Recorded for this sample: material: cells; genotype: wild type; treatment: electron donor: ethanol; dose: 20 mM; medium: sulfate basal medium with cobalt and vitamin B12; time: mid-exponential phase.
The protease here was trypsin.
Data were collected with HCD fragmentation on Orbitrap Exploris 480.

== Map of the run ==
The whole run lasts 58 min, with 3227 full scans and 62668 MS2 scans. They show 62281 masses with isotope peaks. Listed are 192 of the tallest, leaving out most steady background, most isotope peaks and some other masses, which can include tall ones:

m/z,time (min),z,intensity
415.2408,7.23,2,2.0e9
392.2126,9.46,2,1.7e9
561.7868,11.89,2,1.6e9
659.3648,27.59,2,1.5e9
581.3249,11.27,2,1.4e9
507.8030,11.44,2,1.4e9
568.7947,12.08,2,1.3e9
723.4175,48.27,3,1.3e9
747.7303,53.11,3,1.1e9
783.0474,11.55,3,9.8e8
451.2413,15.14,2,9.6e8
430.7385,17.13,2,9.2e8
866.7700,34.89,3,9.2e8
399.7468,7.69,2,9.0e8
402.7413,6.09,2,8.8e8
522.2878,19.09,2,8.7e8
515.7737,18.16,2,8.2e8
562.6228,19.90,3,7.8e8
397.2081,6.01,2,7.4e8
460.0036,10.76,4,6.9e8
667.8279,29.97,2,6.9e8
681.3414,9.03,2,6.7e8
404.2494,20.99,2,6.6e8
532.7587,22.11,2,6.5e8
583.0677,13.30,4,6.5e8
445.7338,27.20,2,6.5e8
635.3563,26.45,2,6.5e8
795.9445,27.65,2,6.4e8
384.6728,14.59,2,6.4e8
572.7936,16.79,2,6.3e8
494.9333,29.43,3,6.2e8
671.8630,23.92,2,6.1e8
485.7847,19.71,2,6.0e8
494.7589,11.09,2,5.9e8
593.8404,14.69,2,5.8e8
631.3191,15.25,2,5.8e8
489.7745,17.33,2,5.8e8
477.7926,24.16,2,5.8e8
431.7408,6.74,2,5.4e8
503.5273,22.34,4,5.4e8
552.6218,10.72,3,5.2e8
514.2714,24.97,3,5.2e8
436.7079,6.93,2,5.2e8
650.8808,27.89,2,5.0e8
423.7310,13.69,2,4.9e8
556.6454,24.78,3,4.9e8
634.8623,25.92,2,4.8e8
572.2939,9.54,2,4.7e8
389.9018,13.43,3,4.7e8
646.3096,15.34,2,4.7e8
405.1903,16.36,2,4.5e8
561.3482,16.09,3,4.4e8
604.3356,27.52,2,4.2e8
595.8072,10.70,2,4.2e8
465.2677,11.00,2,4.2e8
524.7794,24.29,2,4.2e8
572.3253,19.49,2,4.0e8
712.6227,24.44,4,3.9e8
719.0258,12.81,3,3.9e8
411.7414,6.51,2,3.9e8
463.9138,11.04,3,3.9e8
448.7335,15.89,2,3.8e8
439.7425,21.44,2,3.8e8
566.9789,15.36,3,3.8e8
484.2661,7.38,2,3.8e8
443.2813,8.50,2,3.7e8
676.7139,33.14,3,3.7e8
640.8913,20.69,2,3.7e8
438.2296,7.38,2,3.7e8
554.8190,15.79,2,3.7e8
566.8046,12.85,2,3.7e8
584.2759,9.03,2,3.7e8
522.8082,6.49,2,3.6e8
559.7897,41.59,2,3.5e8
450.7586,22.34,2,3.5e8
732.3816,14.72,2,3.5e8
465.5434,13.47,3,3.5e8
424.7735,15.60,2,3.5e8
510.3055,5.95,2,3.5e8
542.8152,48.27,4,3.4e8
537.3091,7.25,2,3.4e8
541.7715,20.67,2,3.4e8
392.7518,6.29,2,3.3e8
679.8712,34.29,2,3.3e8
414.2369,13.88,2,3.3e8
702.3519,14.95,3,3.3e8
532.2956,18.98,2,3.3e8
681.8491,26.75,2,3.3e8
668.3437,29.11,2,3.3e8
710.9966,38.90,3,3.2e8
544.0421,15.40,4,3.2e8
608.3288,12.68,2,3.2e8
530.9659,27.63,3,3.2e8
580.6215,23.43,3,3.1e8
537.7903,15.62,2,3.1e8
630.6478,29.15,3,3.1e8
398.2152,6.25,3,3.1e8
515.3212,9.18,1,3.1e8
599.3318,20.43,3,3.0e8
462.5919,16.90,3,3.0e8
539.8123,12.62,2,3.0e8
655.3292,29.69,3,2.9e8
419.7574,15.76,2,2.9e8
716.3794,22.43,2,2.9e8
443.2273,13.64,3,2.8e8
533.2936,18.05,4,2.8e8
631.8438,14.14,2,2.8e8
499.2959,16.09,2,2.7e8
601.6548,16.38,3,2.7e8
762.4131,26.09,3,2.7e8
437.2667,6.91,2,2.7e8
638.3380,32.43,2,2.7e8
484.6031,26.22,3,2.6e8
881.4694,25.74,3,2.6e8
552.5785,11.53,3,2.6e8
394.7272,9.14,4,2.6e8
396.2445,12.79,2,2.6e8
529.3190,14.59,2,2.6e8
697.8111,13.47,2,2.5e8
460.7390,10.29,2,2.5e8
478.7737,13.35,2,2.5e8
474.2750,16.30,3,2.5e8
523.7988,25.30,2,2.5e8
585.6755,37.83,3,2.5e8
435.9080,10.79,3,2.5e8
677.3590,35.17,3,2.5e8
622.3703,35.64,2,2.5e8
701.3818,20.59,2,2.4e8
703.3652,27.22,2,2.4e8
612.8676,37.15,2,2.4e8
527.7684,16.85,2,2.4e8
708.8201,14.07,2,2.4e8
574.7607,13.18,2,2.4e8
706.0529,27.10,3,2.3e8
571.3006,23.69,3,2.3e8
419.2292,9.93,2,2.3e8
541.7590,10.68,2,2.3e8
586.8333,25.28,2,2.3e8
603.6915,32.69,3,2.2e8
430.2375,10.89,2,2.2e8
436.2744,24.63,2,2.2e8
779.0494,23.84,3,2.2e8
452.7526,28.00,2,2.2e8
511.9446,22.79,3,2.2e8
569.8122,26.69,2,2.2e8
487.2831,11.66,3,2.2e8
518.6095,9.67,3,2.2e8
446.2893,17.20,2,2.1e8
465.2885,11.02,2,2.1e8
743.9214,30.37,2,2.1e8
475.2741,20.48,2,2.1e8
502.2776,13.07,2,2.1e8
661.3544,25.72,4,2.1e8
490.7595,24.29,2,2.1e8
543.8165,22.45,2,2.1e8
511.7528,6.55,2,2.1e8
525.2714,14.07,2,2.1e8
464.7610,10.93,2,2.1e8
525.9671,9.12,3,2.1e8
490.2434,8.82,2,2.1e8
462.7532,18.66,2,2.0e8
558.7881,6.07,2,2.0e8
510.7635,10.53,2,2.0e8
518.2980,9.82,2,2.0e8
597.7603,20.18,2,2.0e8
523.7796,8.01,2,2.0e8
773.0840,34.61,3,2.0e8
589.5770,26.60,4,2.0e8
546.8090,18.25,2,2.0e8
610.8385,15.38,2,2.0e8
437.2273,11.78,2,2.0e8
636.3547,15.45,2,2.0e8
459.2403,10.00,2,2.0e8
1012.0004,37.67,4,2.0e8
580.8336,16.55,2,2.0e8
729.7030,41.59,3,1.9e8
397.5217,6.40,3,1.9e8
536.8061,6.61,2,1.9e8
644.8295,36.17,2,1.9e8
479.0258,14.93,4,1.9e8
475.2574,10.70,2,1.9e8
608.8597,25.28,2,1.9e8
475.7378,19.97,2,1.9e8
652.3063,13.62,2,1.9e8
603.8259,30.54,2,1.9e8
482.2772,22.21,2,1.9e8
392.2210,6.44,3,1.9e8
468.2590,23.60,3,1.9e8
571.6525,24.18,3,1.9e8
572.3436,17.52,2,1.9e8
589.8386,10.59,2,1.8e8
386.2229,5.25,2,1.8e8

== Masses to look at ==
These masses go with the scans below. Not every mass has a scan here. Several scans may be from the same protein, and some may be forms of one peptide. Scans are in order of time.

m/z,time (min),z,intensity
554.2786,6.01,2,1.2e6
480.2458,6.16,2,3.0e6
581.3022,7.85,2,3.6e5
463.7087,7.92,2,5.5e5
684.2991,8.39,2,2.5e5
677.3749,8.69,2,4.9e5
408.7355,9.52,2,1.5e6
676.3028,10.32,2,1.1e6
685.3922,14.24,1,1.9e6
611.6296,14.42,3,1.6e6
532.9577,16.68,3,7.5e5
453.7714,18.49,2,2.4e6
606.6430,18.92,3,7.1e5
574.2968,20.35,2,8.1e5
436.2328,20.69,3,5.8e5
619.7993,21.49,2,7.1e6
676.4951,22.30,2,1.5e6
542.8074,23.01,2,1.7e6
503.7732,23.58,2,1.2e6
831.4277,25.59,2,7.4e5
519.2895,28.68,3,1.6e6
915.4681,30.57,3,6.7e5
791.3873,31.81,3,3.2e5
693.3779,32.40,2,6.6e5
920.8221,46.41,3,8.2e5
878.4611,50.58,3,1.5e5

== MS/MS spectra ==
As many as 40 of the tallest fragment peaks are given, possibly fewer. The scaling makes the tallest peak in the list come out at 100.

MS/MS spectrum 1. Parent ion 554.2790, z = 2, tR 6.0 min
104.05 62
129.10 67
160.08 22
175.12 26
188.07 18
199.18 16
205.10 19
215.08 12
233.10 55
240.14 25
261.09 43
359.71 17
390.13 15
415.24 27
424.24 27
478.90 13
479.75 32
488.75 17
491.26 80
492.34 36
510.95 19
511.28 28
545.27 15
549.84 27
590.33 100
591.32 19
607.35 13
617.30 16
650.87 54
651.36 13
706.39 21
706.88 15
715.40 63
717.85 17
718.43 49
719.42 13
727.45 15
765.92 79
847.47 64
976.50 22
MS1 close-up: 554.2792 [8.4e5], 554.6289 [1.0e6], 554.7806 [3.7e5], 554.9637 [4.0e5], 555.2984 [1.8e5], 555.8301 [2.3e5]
Assignments:
- 590.33: y5
- 491.26: y4
- 847.47: y7
- 104.05: imm(M)
- 233.10: a2
- 718.43: y6
- 261.09: b2
- 479.75: y8-H2O++
- 424.24: y7++
- 415.24: y7-H2O++
- 175.12: y1
- 976.50: y8
- 359.71: y6++
- 488.75: y8++
- 617.30: b5
- 545.27: prec-H2O++
- 390.13: b3
Shortlist:
1. MEEKVTQSR (confidence 99%)
From: CDP-diacylglycerol--serine O-phosphatidyltransferase (pssA, A0A4V0YR13, Solidesulfovibrio carbinolicus)

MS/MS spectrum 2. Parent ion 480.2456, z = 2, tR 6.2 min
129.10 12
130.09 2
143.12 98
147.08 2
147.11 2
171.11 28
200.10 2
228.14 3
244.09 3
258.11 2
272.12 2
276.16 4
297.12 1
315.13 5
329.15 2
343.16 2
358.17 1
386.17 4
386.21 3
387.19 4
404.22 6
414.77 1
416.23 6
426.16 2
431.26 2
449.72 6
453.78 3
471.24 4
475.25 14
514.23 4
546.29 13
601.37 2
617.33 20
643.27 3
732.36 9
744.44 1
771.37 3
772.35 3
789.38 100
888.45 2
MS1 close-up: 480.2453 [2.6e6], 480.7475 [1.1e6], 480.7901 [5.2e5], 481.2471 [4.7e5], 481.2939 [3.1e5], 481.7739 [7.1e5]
Assignments:
- 789.38: y8
- 143.12: a2
- 171.11: b2
- 617.33: y6
- 475.25: y4
- 546.29: y5
- 129.10: y1-H2O
- 732.36: y7
- 404.22: y3
- 315.13: internal-GDAA
- 387.19: y3-NH3
- 276.16: y2
- 471.24: prec-H2O++
- 771.37: y8-H2O
- 228.14: b3
- 772.35: y8-NH3
- 244.09: internal-GDA
- 272.12: internal-VGD
- 147.11: y1
- 258.11: internal-QE
- 343.16: b4
- 329.15: internal-AQE
- 200.10: internal-AQ
- 888.45: y9
- 130.09: y1-NH3
Shortlist:
1. AVGDAAAQEK (confidence 99%)
From: Uncharacterized protein (C3Y92_18460, A0A4V0YRA4, Solidesulfovibrio carbinolicus)

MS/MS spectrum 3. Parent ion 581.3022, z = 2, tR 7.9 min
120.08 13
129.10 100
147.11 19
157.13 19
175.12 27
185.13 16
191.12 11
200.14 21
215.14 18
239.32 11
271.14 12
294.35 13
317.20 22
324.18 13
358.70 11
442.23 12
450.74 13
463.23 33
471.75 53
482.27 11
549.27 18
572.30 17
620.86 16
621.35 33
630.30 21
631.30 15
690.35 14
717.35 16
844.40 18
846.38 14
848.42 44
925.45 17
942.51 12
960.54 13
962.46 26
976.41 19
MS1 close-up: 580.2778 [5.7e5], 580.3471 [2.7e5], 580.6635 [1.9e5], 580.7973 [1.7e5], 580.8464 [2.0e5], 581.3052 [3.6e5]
Assignments:
- 129.10: y1-H2O
- 848.42: y7
- 962.46: y8
- 200.14: b2
- 147.11: y1
- 572.30: prec-H2O++
- 120.08: imm(F)
- 482.27: b5
Shortlist:
1. AKNPAEFQEK (confidence 80%)
From: Uncharacterized protein (C3Y92_18460, A0A4V0YRA4, Solidesulfovibrio carbinolicus), if the peptide is right

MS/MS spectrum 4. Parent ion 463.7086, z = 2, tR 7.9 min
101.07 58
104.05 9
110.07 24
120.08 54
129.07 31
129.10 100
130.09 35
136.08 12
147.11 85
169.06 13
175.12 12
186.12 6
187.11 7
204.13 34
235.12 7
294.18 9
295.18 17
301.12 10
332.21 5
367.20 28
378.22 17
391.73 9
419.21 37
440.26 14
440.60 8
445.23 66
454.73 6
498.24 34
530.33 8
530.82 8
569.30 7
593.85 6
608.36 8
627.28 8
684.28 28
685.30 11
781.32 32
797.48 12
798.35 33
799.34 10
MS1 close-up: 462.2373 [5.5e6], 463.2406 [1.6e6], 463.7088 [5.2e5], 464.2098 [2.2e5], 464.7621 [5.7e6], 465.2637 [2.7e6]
Assignments:
- 129.10: y1-H2O
- 147.11: y1
- 101.07: a2
- 130.09: y1-NH3
- 204.13: y2
- 498.24: y4
- 798.35: y7
- 781.32: y7-NH3
- 129.07: b2
- 367.20: y3
- 136.08: imm(Y)
- 301.12: internal-NGE
- 104.05: imm(M)
- 627.28: y5
- 187.11: y2-NH3
- 186.12: y2-H2O
Shortlist:
1. GANGEMYGK (confidence 99%)
From: Phosphatase (C3Y92_17670, A0A4P6HNY5, Solidesulfovibrio carbinolicus)

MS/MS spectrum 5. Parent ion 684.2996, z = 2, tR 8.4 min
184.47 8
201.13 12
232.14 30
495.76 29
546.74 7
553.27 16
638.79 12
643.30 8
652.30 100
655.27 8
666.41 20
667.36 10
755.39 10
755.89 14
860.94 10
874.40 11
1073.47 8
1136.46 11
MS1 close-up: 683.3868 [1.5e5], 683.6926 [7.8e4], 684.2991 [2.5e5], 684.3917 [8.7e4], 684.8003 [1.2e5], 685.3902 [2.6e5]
Assignments:
- 232.14: y2
- 495.76: y9++
- 553.27: y10++
- 1136.46: b10
Shortlist:
1. M(ox)DDTASLDRDGR (confidence 90%)
From: Uncharacterized protein (C3Y92_18460, A0A4V0YRA4, Solidesulfovibrio carbinolicus)

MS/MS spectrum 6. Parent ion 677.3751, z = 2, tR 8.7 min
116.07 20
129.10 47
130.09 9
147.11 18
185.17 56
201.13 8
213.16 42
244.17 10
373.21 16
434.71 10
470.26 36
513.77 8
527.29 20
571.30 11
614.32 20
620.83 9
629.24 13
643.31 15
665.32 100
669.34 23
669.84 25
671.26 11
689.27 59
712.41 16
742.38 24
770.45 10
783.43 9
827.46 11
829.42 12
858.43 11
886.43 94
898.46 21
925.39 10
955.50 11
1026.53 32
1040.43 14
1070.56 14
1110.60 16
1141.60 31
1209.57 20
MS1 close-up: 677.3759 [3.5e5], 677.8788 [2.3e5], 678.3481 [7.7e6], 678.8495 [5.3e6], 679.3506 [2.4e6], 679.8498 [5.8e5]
Assignments:
- 185.17: a2
- 213.16: b2
- 1141.60: y12
- 116.07: y1
- 527.29: b6
- 1110.60: b12
- 373.21: y3
- 1070.56: y11
- 571.30: y12++
- 827.46: y8
- 770.45: y7
- 244.17: y2
- 620.83: y13++
Shortlist:
1. LVAGDAGPAKTEKP (confidence 99%)
From: Transglycosylase (C3Y92_05050, A0A4V0YQK7, Solidesulfovibrio carbinolicus)
Probably co-isolated: REEEVVSGPPEK [z=2] - y1 147.11, y4 470.26, y6 614.32, b5 643.31, b6 742.38, b8 886.43, b11 1209.57

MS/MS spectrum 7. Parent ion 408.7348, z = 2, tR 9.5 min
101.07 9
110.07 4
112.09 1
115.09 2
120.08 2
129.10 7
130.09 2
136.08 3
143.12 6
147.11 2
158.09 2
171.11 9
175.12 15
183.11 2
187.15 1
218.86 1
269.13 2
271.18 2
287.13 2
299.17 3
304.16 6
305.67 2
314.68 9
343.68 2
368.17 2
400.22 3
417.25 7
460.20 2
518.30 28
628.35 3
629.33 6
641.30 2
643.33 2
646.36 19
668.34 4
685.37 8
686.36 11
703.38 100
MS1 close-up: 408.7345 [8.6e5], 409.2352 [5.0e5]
Assignments:
- 703.38: y6
- 518.30: y4
- 646.36: y5
- 175.12: y1
- 686.36: y6-NH3
- 101.07: imm(Q)
- 171.11: b2
- 314.68: y5-H2O++
- 685.37: y6-H2O
- 417.25: y3
- 304.16: y2
- 143.12: a2
- 629.33: y5-NH3
- 628.35: y5-H2O
- 400.22: b4
- 299.17: b3
- 287.13: y2-NH3
- 271.18: a3
- 343.68: y6-NH3++
- 158.09: y1-NH3
- 112.09: imm(R-NH3)
Shortlist:
1. IGQTLER (confidence 99%)
From: Iron-sulfur cluster carrier protein (C3Y92_10340, A0A4V0YQV3, Solidesulfovibrio carbinolicus)

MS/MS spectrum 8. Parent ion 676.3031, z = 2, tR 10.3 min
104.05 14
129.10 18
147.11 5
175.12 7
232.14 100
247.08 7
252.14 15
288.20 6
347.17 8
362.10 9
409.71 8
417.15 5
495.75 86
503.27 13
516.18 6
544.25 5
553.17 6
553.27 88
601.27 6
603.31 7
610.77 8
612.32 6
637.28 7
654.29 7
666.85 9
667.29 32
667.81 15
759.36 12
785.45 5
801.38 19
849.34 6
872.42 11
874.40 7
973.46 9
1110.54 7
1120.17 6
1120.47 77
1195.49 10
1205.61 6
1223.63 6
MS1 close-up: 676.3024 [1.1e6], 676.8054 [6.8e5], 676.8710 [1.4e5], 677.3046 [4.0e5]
Against scan 5, the neutral mass is about 15.99 Da lighter. The peaks in common include scan 5's y2, y9++ and y10++. Moved by the same mass: that scan's b10 to 1120.47.
Assignments:
- 232.14: y2
- 553.27: y10++
- 495.75: y9++
- 1120.47: b10
- 667.29: prec-H2O++
- 801.38: y7-NH3
- 104.05: imm(M)
- 503.27: y4
- 872.42: y8-NH3
- 362.10: b3
- 409.71: y7++
- 347.17: y3
- 610.77: y11++
- 247.08: b2
- 175.12: y1
- 516.18: b5-H2O
- 601.27: y5-NH3
- 849.34: b8
- 544.25: y10-H2O++
Shortlist:
1. MDDTASLDRDGR (confidence 99%)
From: Uncharacterized protein (C3Y92_18460, A0A4V0YRA4, Solidesulfovibrio carbinolicus)

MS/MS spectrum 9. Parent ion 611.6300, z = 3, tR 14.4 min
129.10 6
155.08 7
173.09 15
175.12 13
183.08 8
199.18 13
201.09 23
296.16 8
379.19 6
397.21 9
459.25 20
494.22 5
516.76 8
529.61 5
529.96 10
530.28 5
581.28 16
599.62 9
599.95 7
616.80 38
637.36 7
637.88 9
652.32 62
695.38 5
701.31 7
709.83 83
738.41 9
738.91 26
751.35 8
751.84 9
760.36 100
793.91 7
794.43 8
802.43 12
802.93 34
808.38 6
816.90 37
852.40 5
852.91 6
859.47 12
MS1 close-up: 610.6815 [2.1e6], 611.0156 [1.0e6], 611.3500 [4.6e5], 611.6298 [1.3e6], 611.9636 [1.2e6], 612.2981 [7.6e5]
Assignments:
- 760.36: y13++
- 709.83: y12++
- 652.32: y11++
- 616.80: y10++
- 816.90: y14++
- 201.09: b2
- 459.25: y7++
- 581.28: y9++
- 173.09: a2
- 175.12: y1
- 397.21: b4-H2O
- 751.84: y13-NH3++
- 183.08: b2-H2O
- 751.35: y13-H2O++
- 296.16: b3-H2O
- 516.76: y8++
- 808.38: y14-NH3++
Shortlist:
1. EALTDAAEDAEEKRER (confidence 99%)
From: Uncharacterized protein (C3Y92_18460, A0A4V0YRA4, Solidesulfovibrio carbinolicus)

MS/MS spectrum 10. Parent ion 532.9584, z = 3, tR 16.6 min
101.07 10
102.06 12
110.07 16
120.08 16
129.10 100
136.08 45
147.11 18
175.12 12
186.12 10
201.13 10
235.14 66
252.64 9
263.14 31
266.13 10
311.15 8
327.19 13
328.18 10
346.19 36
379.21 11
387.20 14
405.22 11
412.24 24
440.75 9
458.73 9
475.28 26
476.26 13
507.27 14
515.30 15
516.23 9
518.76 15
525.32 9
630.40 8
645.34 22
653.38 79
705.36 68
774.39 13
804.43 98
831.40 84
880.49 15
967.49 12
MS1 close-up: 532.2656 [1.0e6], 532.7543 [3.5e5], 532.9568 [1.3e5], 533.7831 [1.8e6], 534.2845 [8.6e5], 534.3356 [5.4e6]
Assignments:
- 129.10: y1-H2O
- 831.40: b7
- 653.38: y6
- 136.08: imm(Y)
- 412.24: y3
- 645.34: b5
- 147.11: y1
- 110.07: imm(H)
- 327.19: y6++
- 774.39: b6
- 102.06: imm(E)
- 379.21: internal-IHQ
- 101.07: imm(Q)
- 525.32: y4
Shortlist:
1. LRYPDEGIGAIHQK (confidence 99%)
From: Transglycosylase (C3Y92_05050, A0A4V0YQK7, Solidesulfovibrio carbinolicus)

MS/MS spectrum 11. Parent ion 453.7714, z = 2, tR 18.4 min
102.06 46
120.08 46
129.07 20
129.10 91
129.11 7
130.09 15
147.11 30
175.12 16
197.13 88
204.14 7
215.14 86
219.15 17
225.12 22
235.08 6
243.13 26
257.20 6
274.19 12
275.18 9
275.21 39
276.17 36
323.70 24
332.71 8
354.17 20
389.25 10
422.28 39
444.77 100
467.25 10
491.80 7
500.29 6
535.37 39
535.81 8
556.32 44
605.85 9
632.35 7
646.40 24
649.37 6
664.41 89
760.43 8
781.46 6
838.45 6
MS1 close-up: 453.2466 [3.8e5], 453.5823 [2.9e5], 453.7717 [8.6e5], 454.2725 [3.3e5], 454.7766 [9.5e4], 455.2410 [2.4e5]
Assignments:
- 444.77: prec-H2O++
- 129.10: y1-H2O
- 664.41: y5
- 215.14: a2
- 102.06: a1
- 120.08: imm(F)
- 422.28: y3
- 275.21: y2
- 535.37: y4
- 276.17: internal-FK
- 147.11: y1
- 243.13: b2
- 646.40: y5-H2O
- 323.70: y5-H2O++
- 225.12: b2-H2O
- 354.17: b3-H2O
- 130.09: y1-NH3
- 389.25: y6++
- 467.25: b4-H2O
- 332.71: y5++
- 760.43: b6
- 257.20: y2-H2O
Shortlist:
1. EIELFKK (confidence 95%)
From: Iron-sulfur cluster carrier protein (C3Y92_10340, A0A4V0YQV3, Solidesulfovibrio carbinolicus)

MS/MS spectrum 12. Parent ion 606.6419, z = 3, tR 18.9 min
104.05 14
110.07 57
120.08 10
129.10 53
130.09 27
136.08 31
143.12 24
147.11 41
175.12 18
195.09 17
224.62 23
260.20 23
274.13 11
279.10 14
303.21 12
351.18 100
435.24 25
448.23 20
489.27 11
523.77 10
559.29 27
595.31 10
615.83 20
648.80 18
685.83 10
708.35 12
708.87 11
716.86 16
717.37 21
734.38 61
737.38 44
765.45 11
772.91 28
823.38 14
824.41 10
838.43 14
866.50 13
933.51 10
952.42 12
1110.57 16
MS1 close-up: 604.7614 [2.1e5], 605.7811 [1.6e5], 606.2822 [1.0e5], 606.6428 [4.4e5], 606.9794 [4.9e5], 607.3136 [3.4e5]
Assignments:
- 351.18: b4
- 734.38: y12++
- 110.07: imm(H)
- 129.10: y1-H2O
- 147.11: y1
- 136.08: imm(Y)
- 130.09: y1-NH3
- 260.20: y2
- 224.62: b5++
- 448.23: b5
- 648.80: b12++
- 195.09: b2
- 1110.57: y9
- 279.10: internal-YD
- 823.38: b8
- 866.50: y7
- 708.35: b7
- 952.42: b9
- 765.45: y6
- 489.27: y8-H2O++
Shortlist:
1. HGGVPPYDETKDYVLK (confidence 99%)
From: Transglycosylase (C3Y92_05050, A0A4V0YQK7, Solidesulfovibrio carbinolicus)

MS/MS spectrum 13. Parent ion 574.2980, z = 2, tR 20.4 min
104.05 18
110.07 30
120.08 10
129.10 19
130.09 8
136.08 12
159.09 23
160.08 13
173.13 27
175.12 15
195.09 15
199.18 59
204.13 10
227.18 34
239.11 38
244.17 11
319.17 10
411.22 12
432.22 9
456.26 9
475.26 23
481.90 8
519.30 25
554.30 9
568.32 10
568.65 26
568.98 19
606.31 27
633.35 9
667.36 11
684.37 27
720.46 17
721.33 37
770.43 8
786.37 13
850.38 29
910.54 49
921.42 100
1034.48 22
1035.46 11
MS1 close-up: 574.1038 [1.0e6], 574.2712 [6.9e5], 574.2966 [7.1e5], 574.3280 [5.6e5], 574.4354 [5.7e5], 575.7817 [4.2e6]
Assignments:
- 921.42: y9
- 199.18: a2
- 721.33: y7
- 227.18: b2
- 850.38: y8
- 606.31: y6
- 475.26: y5
- 104.05: imm(M)
- 175.12: y1
- 319.17: y3
Shortlist:
1. LLAEDMGVSGR (confidence 99%)
From: Phosphatase (C3Y92_17670, A0A4P6HNY5, Solidesulfovibrio carbinolicus)

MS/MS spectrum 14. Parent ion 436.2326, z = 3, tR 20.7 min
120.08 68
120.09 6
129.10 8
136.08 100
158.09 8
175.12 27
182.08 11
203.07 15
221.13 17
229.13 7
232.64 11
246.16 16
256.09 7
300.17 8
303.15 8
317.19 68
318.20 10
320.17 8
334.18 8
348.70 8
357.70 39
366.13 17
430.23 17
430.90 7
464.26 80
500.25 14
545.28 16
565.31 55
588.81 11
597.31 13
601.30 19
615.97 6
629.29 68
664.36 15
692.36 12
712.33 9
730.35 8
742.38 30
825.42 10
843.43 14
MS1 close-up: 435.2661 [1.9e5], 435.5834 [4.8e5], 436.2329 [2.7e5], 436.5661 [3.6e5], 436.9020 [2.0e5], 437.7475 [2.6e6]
Assignments:
- 464.26: y4
- 317.19: y3
- 120.08: imm(F)
- 629.29: b5
- 565.31: y5
- 742.38: b6
- 175.12: y1
- 601.30: a5
- 430.23: prec-H2O+++
- 246.16: y2
- 500.25: b4
- 843.43: b7
- 232.64: y4++
- 825.42: b7-H2O
- 300.17: y3-NH3
- 158.09: y1-NH3
- 229.13: y2-NH3
Shortlist:
1. LDRDELTFAAR (confidence 99%)
From: Uncharacterized protein (C3Y92_18460, A0A4V0YRA4, Solidesulfovibrio carbinolicus)

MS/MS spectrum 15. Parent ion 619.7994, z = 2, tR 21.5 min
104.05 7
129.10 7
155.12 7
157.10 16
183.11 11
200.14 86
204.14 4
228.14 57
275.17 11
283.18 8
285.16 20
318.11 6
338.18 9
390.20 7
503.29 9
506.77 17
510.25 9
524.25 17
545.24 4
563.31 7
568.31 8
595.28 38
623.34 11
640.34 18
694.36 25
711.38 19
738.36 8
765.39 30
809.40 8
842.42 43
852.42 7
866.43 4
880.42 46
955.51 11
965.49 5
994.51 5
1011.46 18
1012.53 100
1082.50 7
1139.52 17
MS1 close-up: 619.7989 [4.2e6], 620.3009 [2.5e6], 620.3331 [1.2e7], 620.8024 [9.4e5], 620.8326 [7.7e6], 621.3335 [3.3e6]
Assignments:
- 200.14: a3
- 228.14: b3
- 880.42: y8
- 595.28: y5
- 765.39: y7
- 694.36: y6
- 1011.46: y9
- 1139.52: y11
- 524.25: y4
- 157.10: b2
- 338.18: y2
- 104.05: imm(M)
- 129.10: a2
- 1082.50: y10
- 318.11: internal-AMD
- 545.24: b6
Shortlist:
1. VGAMDAVAGEYR (confidence 99%)
From: Uncharacterized protein (C3Y92_18460, A0A4V0YRA4, Solidesulfovibrio carbinolicus)
Probably co-isolated: NIGIMAHIDAGK [z=2] - y2 204.14, y3 275.17, b3 285.16, y4 390.20, y5 503.29, y6 640.34, y7 711.38, y8 842.42, y9 955.51, b9 965.49, y10 1012.53

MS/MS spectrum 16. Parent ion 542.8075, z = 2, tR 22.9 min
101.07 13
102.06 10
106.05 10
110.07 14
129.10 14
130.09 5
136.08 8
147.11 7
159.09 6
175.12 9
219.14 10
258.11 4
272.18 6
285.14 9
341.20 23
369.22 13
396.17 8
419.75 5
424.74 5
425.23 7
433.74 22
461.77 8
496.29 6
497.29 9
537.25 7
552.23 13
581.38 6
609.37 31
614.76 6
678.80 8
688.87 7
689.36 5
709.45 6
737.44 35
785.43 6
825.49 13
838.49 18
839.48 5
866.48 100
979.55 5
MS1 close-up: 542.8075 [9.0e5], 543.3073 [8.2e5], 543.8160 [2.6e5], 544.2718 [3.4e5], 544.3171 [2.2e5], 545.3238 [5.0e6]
Assignments:
- 866.48: b7
- 737.44: b6
- 609.37: b5
- 433.74: b7++
- 838.49: a7
- 101.07: imm(Q)
- 369.22: b6++
- 106.05: y1
- 219.14: y2
- 102.06: imm(E)
- 425.23: b7-NH3++
- 496.29: b4
- 581.38: a5
- 424.74: b7-H2O++
- 258.11: internal-QE
Shortlist:
1. LREPLQELS (confidence 99%)
From: CDP-diacylglycerol--serine O-phosphatidyltransferase (pssA, A0A4V0YR13, Solidesulfovibrio carbinolicus)

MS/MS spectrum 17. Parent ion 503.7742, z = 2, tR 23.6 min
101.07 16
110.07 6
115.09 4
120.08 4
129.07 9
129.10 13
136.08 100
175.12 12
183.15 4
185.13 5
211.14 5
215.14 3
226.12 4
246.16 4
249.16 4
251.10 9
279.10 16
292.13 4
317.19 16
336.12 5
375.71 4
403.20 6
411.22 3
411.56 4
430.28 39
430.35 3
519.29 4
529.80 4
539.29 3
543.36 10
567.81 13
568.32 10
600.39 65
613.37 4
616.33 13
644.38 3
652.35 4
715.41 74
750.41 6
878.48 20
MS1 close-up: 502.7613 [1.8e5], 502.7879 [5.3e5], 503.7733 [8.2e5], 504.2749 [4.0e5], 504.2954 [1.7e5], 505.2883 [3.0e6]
Assignments:
- 136.08: imm(Y)
- 715.41: y7
- 600.39: y6
- 430.28: y4
- 878.48: y8
- 279.10: internal-YD
- 101.07: a2
- 317.19: y3
- 175.12: y1
- 543.36: y5
- 251.10: internal-YD-CO
- 129.07: b2
- 336.12: internal-YDG
- 185.13: internal-LA
- 246.16: y2
- 292.13: b3
Shortlist:
1. GAYDGILAAR (confidence 99%)
From: Uncharacterized protein (C3Y92_18460, A0A4V0YRA4, Solidesulfovibrio carbinolicus)

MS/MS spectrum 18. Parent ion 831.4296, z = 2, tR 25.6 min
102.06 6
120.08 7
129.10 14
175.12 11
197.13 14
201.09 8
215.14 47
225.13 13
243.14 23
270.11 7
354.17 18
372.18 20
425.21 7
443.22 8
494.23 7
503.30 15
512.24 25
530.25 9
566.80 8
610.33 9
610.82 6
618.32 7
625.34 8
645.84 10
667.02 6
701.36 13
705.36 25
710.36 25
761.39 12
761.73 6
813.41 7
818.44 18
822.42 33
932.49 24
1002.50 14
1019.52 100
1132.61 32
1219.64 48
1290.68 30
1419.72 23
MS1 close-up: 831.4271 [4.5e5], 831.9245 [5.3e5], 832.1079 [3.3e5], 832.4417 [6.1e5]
Assignments: -
Shortlist: not identified

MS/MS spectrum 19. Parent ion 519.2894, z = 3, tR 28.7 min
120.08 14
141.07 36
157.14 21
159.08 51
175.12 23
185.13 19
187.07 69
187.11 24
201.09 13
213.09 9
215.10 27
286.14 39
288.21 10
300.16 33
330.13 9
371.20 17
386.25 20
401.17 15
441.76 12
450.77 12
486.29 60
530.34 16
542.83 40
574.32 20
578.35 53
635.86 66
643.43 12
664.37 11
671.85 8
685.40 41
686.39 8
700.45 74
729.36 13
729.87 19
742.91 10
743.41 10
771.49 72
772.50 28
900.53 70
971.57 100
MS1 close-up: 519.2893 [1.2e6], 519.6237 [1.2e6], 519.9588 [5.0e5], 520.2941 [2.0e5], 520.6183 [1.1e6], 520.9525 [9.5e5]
Assignments:
- 971.57: y9
- 700.45: y6
- 771.49: y7
- 900.53: y8
- 187.07: b2
- 635.86: y12++
- 486.29: y9++
- 578.35: y11++
- 159.08: a2
- 685.40: y13++
- 542.83: y10++
- 286.14: b3
- 300.16: internal-DAL
- 215.10: internal-DV
- 187.11: internal-DV-CO
- 175.12: y1
- 157.14: internal-AL-CO
- 386.25: y7++
- 185.13: internal-AL
- 371.20: internal-DALA
- 530.34: y4
- 401.17: b4
- 201.09: internal-AE
- 441.76: y8-H2O++
- 450.77: y8++
- 643.43: y5
- 743.41: y14++ 13C
- 742.91: y14++
- 288.21: y2
- 330.13: internal-DVD
Shortlist:
1. ADVDALAEAGLNKIR (confidence 99%)
From: Uncharacterized protein (C3Y92_18460, A0A4V0YRA4, Solidesulfovibrio carbinolicus)

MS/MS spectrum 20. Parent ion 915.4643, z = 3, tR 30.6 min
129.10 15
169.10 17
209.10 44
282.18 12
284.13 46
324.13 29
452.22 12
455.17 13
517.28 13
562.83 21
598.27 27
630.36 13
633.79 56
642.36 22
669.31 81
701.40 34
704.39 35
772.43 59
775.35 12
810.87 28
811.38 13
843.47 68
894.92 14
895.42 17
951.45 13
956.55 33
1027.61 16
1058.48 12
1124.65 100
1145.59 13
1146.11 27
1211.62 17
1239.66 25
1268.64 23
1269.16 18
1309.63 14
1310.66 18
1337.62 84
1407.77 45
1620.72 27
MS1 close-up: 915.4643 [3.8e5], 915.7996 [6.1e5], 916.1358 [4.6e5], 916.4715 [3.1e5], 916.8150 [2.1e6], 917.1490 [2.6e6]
Assignments: -
Shortlist: none found

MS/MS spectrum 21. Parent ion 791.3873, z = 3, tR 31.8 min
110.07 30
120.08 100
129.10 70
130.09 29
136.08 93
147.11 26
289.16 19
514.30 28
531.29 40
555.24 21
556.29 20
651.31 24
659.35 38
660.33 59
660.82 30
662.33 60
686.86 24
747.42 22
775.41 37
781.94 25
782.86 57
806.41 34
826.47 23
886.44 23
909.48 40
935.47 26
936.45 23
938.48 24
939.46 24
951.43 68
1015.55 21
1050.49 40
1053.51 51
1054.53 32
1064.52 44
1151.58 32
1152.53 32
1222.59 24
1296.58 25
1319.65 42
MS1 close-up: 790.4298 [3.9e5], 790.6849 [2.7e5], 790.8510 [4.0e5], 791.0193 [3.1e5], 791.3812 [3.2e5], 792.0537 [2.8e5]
Assignments:
- 120.08: imm(F)
- 136.08: imm(Y)
- 662.33: b7
- 660.33: y12++
- 1053.51: b10
- 1319.65: y12
- 1050.49: y9
- 531.29: y5
- 659.35: y6
- 775.41: b8
- 806.41: y7
- 110.07: imm(H)
- 935.47: y8
- 651.31: y12-H2O++
- 938.48: b9
- 1222.59: y11
- 939.46: y17-NH3++
- 747.42: a8
- 289.16: y3
Shortlist:
1. AGHDPALLYDPATDEFQELGGR (confidence 90%)
From: Phosphatase (C3Y92_17670, A0A4P6HNY5, Solidesulfovibrio carbinolicus)

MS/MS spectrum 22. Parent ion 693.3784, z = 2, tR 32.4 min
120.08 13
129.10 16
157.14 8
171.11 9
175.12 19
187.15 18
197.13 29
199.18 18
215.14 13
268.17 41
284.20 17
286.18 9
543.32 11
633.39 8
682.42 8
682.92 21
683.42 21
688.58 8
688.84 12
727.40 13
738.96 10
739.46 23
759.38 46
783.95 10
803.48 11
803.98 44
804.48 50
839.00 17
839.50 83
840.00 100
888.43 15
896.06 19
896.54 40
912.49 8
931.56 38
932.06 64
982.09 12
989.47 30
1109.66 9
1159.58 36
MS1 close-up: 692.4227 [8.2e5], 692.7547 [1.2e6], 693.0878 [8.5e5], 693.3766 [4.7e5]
Assignments:
- 759.38: y6
- 1159.58: y10
- 989.47: y8
- 175.12: y1
- 199.18: a2
- 284.20: b3
- 888.43: y7
- 120.08: imm(F)
Shortlist:
1. LLGLTEPFNPER (confidence 99%)
From: Transglycosylase (C3Y92_05050, A0A4V0YQK7, Solidesulfovibrio carbinolicus)

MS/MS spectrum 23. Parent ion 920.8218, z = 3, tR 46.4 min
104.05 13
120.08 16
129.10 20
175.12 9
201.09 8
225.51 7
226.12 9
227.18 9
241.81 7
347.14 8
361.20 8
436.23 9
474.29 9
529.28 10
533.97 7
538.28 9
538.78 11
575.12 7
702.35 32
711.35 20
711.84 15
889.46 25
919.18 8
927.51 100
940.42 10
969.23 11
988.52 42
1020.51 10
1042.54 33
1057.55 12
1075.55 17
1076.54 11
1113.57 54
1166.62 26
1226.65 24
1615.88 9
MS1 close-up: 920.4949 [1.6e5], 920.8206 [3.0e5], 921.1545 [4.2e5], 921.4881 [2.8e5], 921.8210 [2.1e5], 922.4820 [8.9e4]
Assignments:
- 927.51: y8
- 1113.57: y10
- 988.52: b9
- 1042.54: y9
- 702.35: b13-H2O++
- 889.46: b8
- 1226.65: y11
- 711.35: b13++
- 1075.55: b10
- 120.08: imm(F)
- 104.05: imm(M)
- 1057.55: b10-H2O
- 538.78: b10++ 13C
- 529.28: b10-H2O++
- 474.29: y3
- 175.12: y1
- 436.23: b8-H2O++
- 538.28: b10++
- 347.14: internal-SMQ
- 361.20: b3
Shortlist:
1. RFGDNLSVVSMQSLLADPDAAVLWR (confidence 90%)
From: Iron-sulfur cluster carrier protein (C3Y92_10340, A0A4V0YQV3, Solidesulfovibrio carbinolicus)

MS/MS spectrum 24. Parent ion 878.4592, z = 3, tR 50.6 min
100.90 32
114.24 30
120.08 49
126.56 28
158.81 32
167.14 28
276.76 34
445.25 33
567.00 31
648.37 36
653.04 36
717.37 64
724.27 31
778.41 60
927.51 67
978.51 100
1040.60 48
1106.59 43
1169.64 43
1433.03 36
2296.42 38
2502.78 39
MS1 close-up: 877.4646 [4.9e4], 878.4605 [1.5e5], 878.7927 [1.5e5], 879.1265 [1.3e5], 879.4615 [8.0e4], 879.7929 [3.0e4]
Assignments:
- 978.51: y8
- 927.51: b8
- 717.37: b6
- 778.41: y6
- 120.08: imm(F)
- 1040.60: b9
- 1106.59: y9
- 1169.64: b10
Shortlist:
1. GRINEFPLLETEQQSLMDMLLR (confidence 90%)
From: Uncharacterized protein (C3Y92_18460, A0A4V0YRA4, Solidesulfovibrio carbinolicus)

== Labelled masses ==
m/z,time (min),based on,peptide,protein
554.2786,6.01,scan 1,MEEKVTQSR,pssA
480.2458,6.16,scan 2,AVGDAAAQEK,Uncharacterized protein (A0A4V0YRA4)
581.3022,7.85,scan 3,AKNPAEFQEK (uncertain),"Uncharacterized protein (A0A4V0YRA4), if the peptide is right"
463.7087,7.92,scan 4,GANGEMYGK,Phosphatase (A0A4P6HNY5)
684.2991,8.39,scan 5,M(ox)DDTASLDRDGR,Uncharacterized protein (A0A4V0YRA4)
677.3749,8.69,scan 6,LVAGDAGPAKTEKP,Transglycosylase (A0A4V0YQK7)
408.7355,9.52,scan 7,IGQTLER,Iron-sulfur cluster carrier protein (A0A4V0YQV3)
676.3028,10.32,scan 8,MDDTASLDRDGR,Uncharacterized protein (A0A4V0YRA4)
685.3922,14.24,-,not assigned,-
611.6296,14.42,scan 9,EALTDAAEDAEEKRER,Uncharacterized protein (A0A4V0YRA4)
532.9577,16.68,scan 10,LRYPDEGIGAIHQK,Transglycosylase (A0A4V0YQK7)
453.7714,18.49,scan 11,EIELFKK,Iron-sulfur cluster carrier protein (A0A4V0YQV3)
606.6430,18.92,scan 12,HGGVPPYDETKDYVLK,Transglycosylase (A0A4V0YQK7)
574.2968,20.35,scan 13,LLAEDMGVSGR,Phosphatase (A0A4P6HNY5)
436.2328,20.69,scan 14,LDRDELTFAAR,Uncharacterized protein (A0A4V0YRA4)
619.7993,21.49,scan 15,VGAMDAVAGEYR,Uncharacterized protein (A0A4V0YRA4)
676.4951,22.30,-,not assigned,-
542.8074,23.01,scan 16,LREPLQELS,pssA
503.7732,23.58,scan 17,GAYDGILAAR,Uncharacterized protein (A0A4V0YRA4)
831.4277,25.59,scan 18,not assigned,-
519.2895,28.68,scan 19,ADVDALAEAGLNKIR,Uncharacterized protein (A0A4V0YRA4)
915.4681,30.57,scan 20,not assigned,-
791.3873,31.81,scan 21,AGHDPALLYDPATDEFQELGGR,Phosphatase (A0A4P6HNY5)
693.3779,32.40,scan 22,LLGLTEPFNPER,Transglycosylase (A0A4V0YQK7)
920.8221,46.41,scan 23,RFGDNLSVVSMQSLLADPDAAVLWR,Iron-sulfur cluster carrier protein (A0A4V0YQV3)
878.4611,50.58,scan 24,GRINEFPLLETEQQSLMDMLLR,Uncharacterized protein (A0A4V0YRA4)

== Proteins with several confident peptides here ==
- Scans 1 and 16: 2 peptides of CDP-diacylglycerol--serine O-phosphatidyltransferase (pssA, A0A4V0YR13, Solidesulfovibrio carbinolicus). These scans cover residues 1-9 and 248-256 of its 256 residues.
- Scans 2, 5, 8, 9, 14, 15, 17, 19 and 24: 8 peptides of Uncharacterized protein (C3Y92_18460, A0A4V0YRA4, Solidesulfovibrio carbinolicus). These scans cover residues 1-12, 47-68, 99-108, 182-191, 263-301 and 391-405 of its 504 residues. Scan 3 may belong here too.
- Scans 4, 13 and 21: 3 peptides of Phosphatase (C3Y92_17670, A0A4P6HNY5, Solidesulfovibrio carbinolicus). These scans cover residues 299-309, 330-351 and 389-397 of its 453 residues.
- Scans 6, 10, 12 and 22: 4 peptides of Transglycosylase (C3Y92_05050, A0A4V0YQK7, Solidesulfovibrio carbinolicus). These scans cover residues 139-150, 186-201 and 211-238 of its 238 residues.
- Scans 7, 11 and 23: 3 peptides of Iron-sulfur cluster carrier protein (C3Y92_10340, A0A4V0YQV3, Solidesulfovibrio carbinolicus). These scans cover residues 30-36, 104-128 and 221-227 of its 297 residues.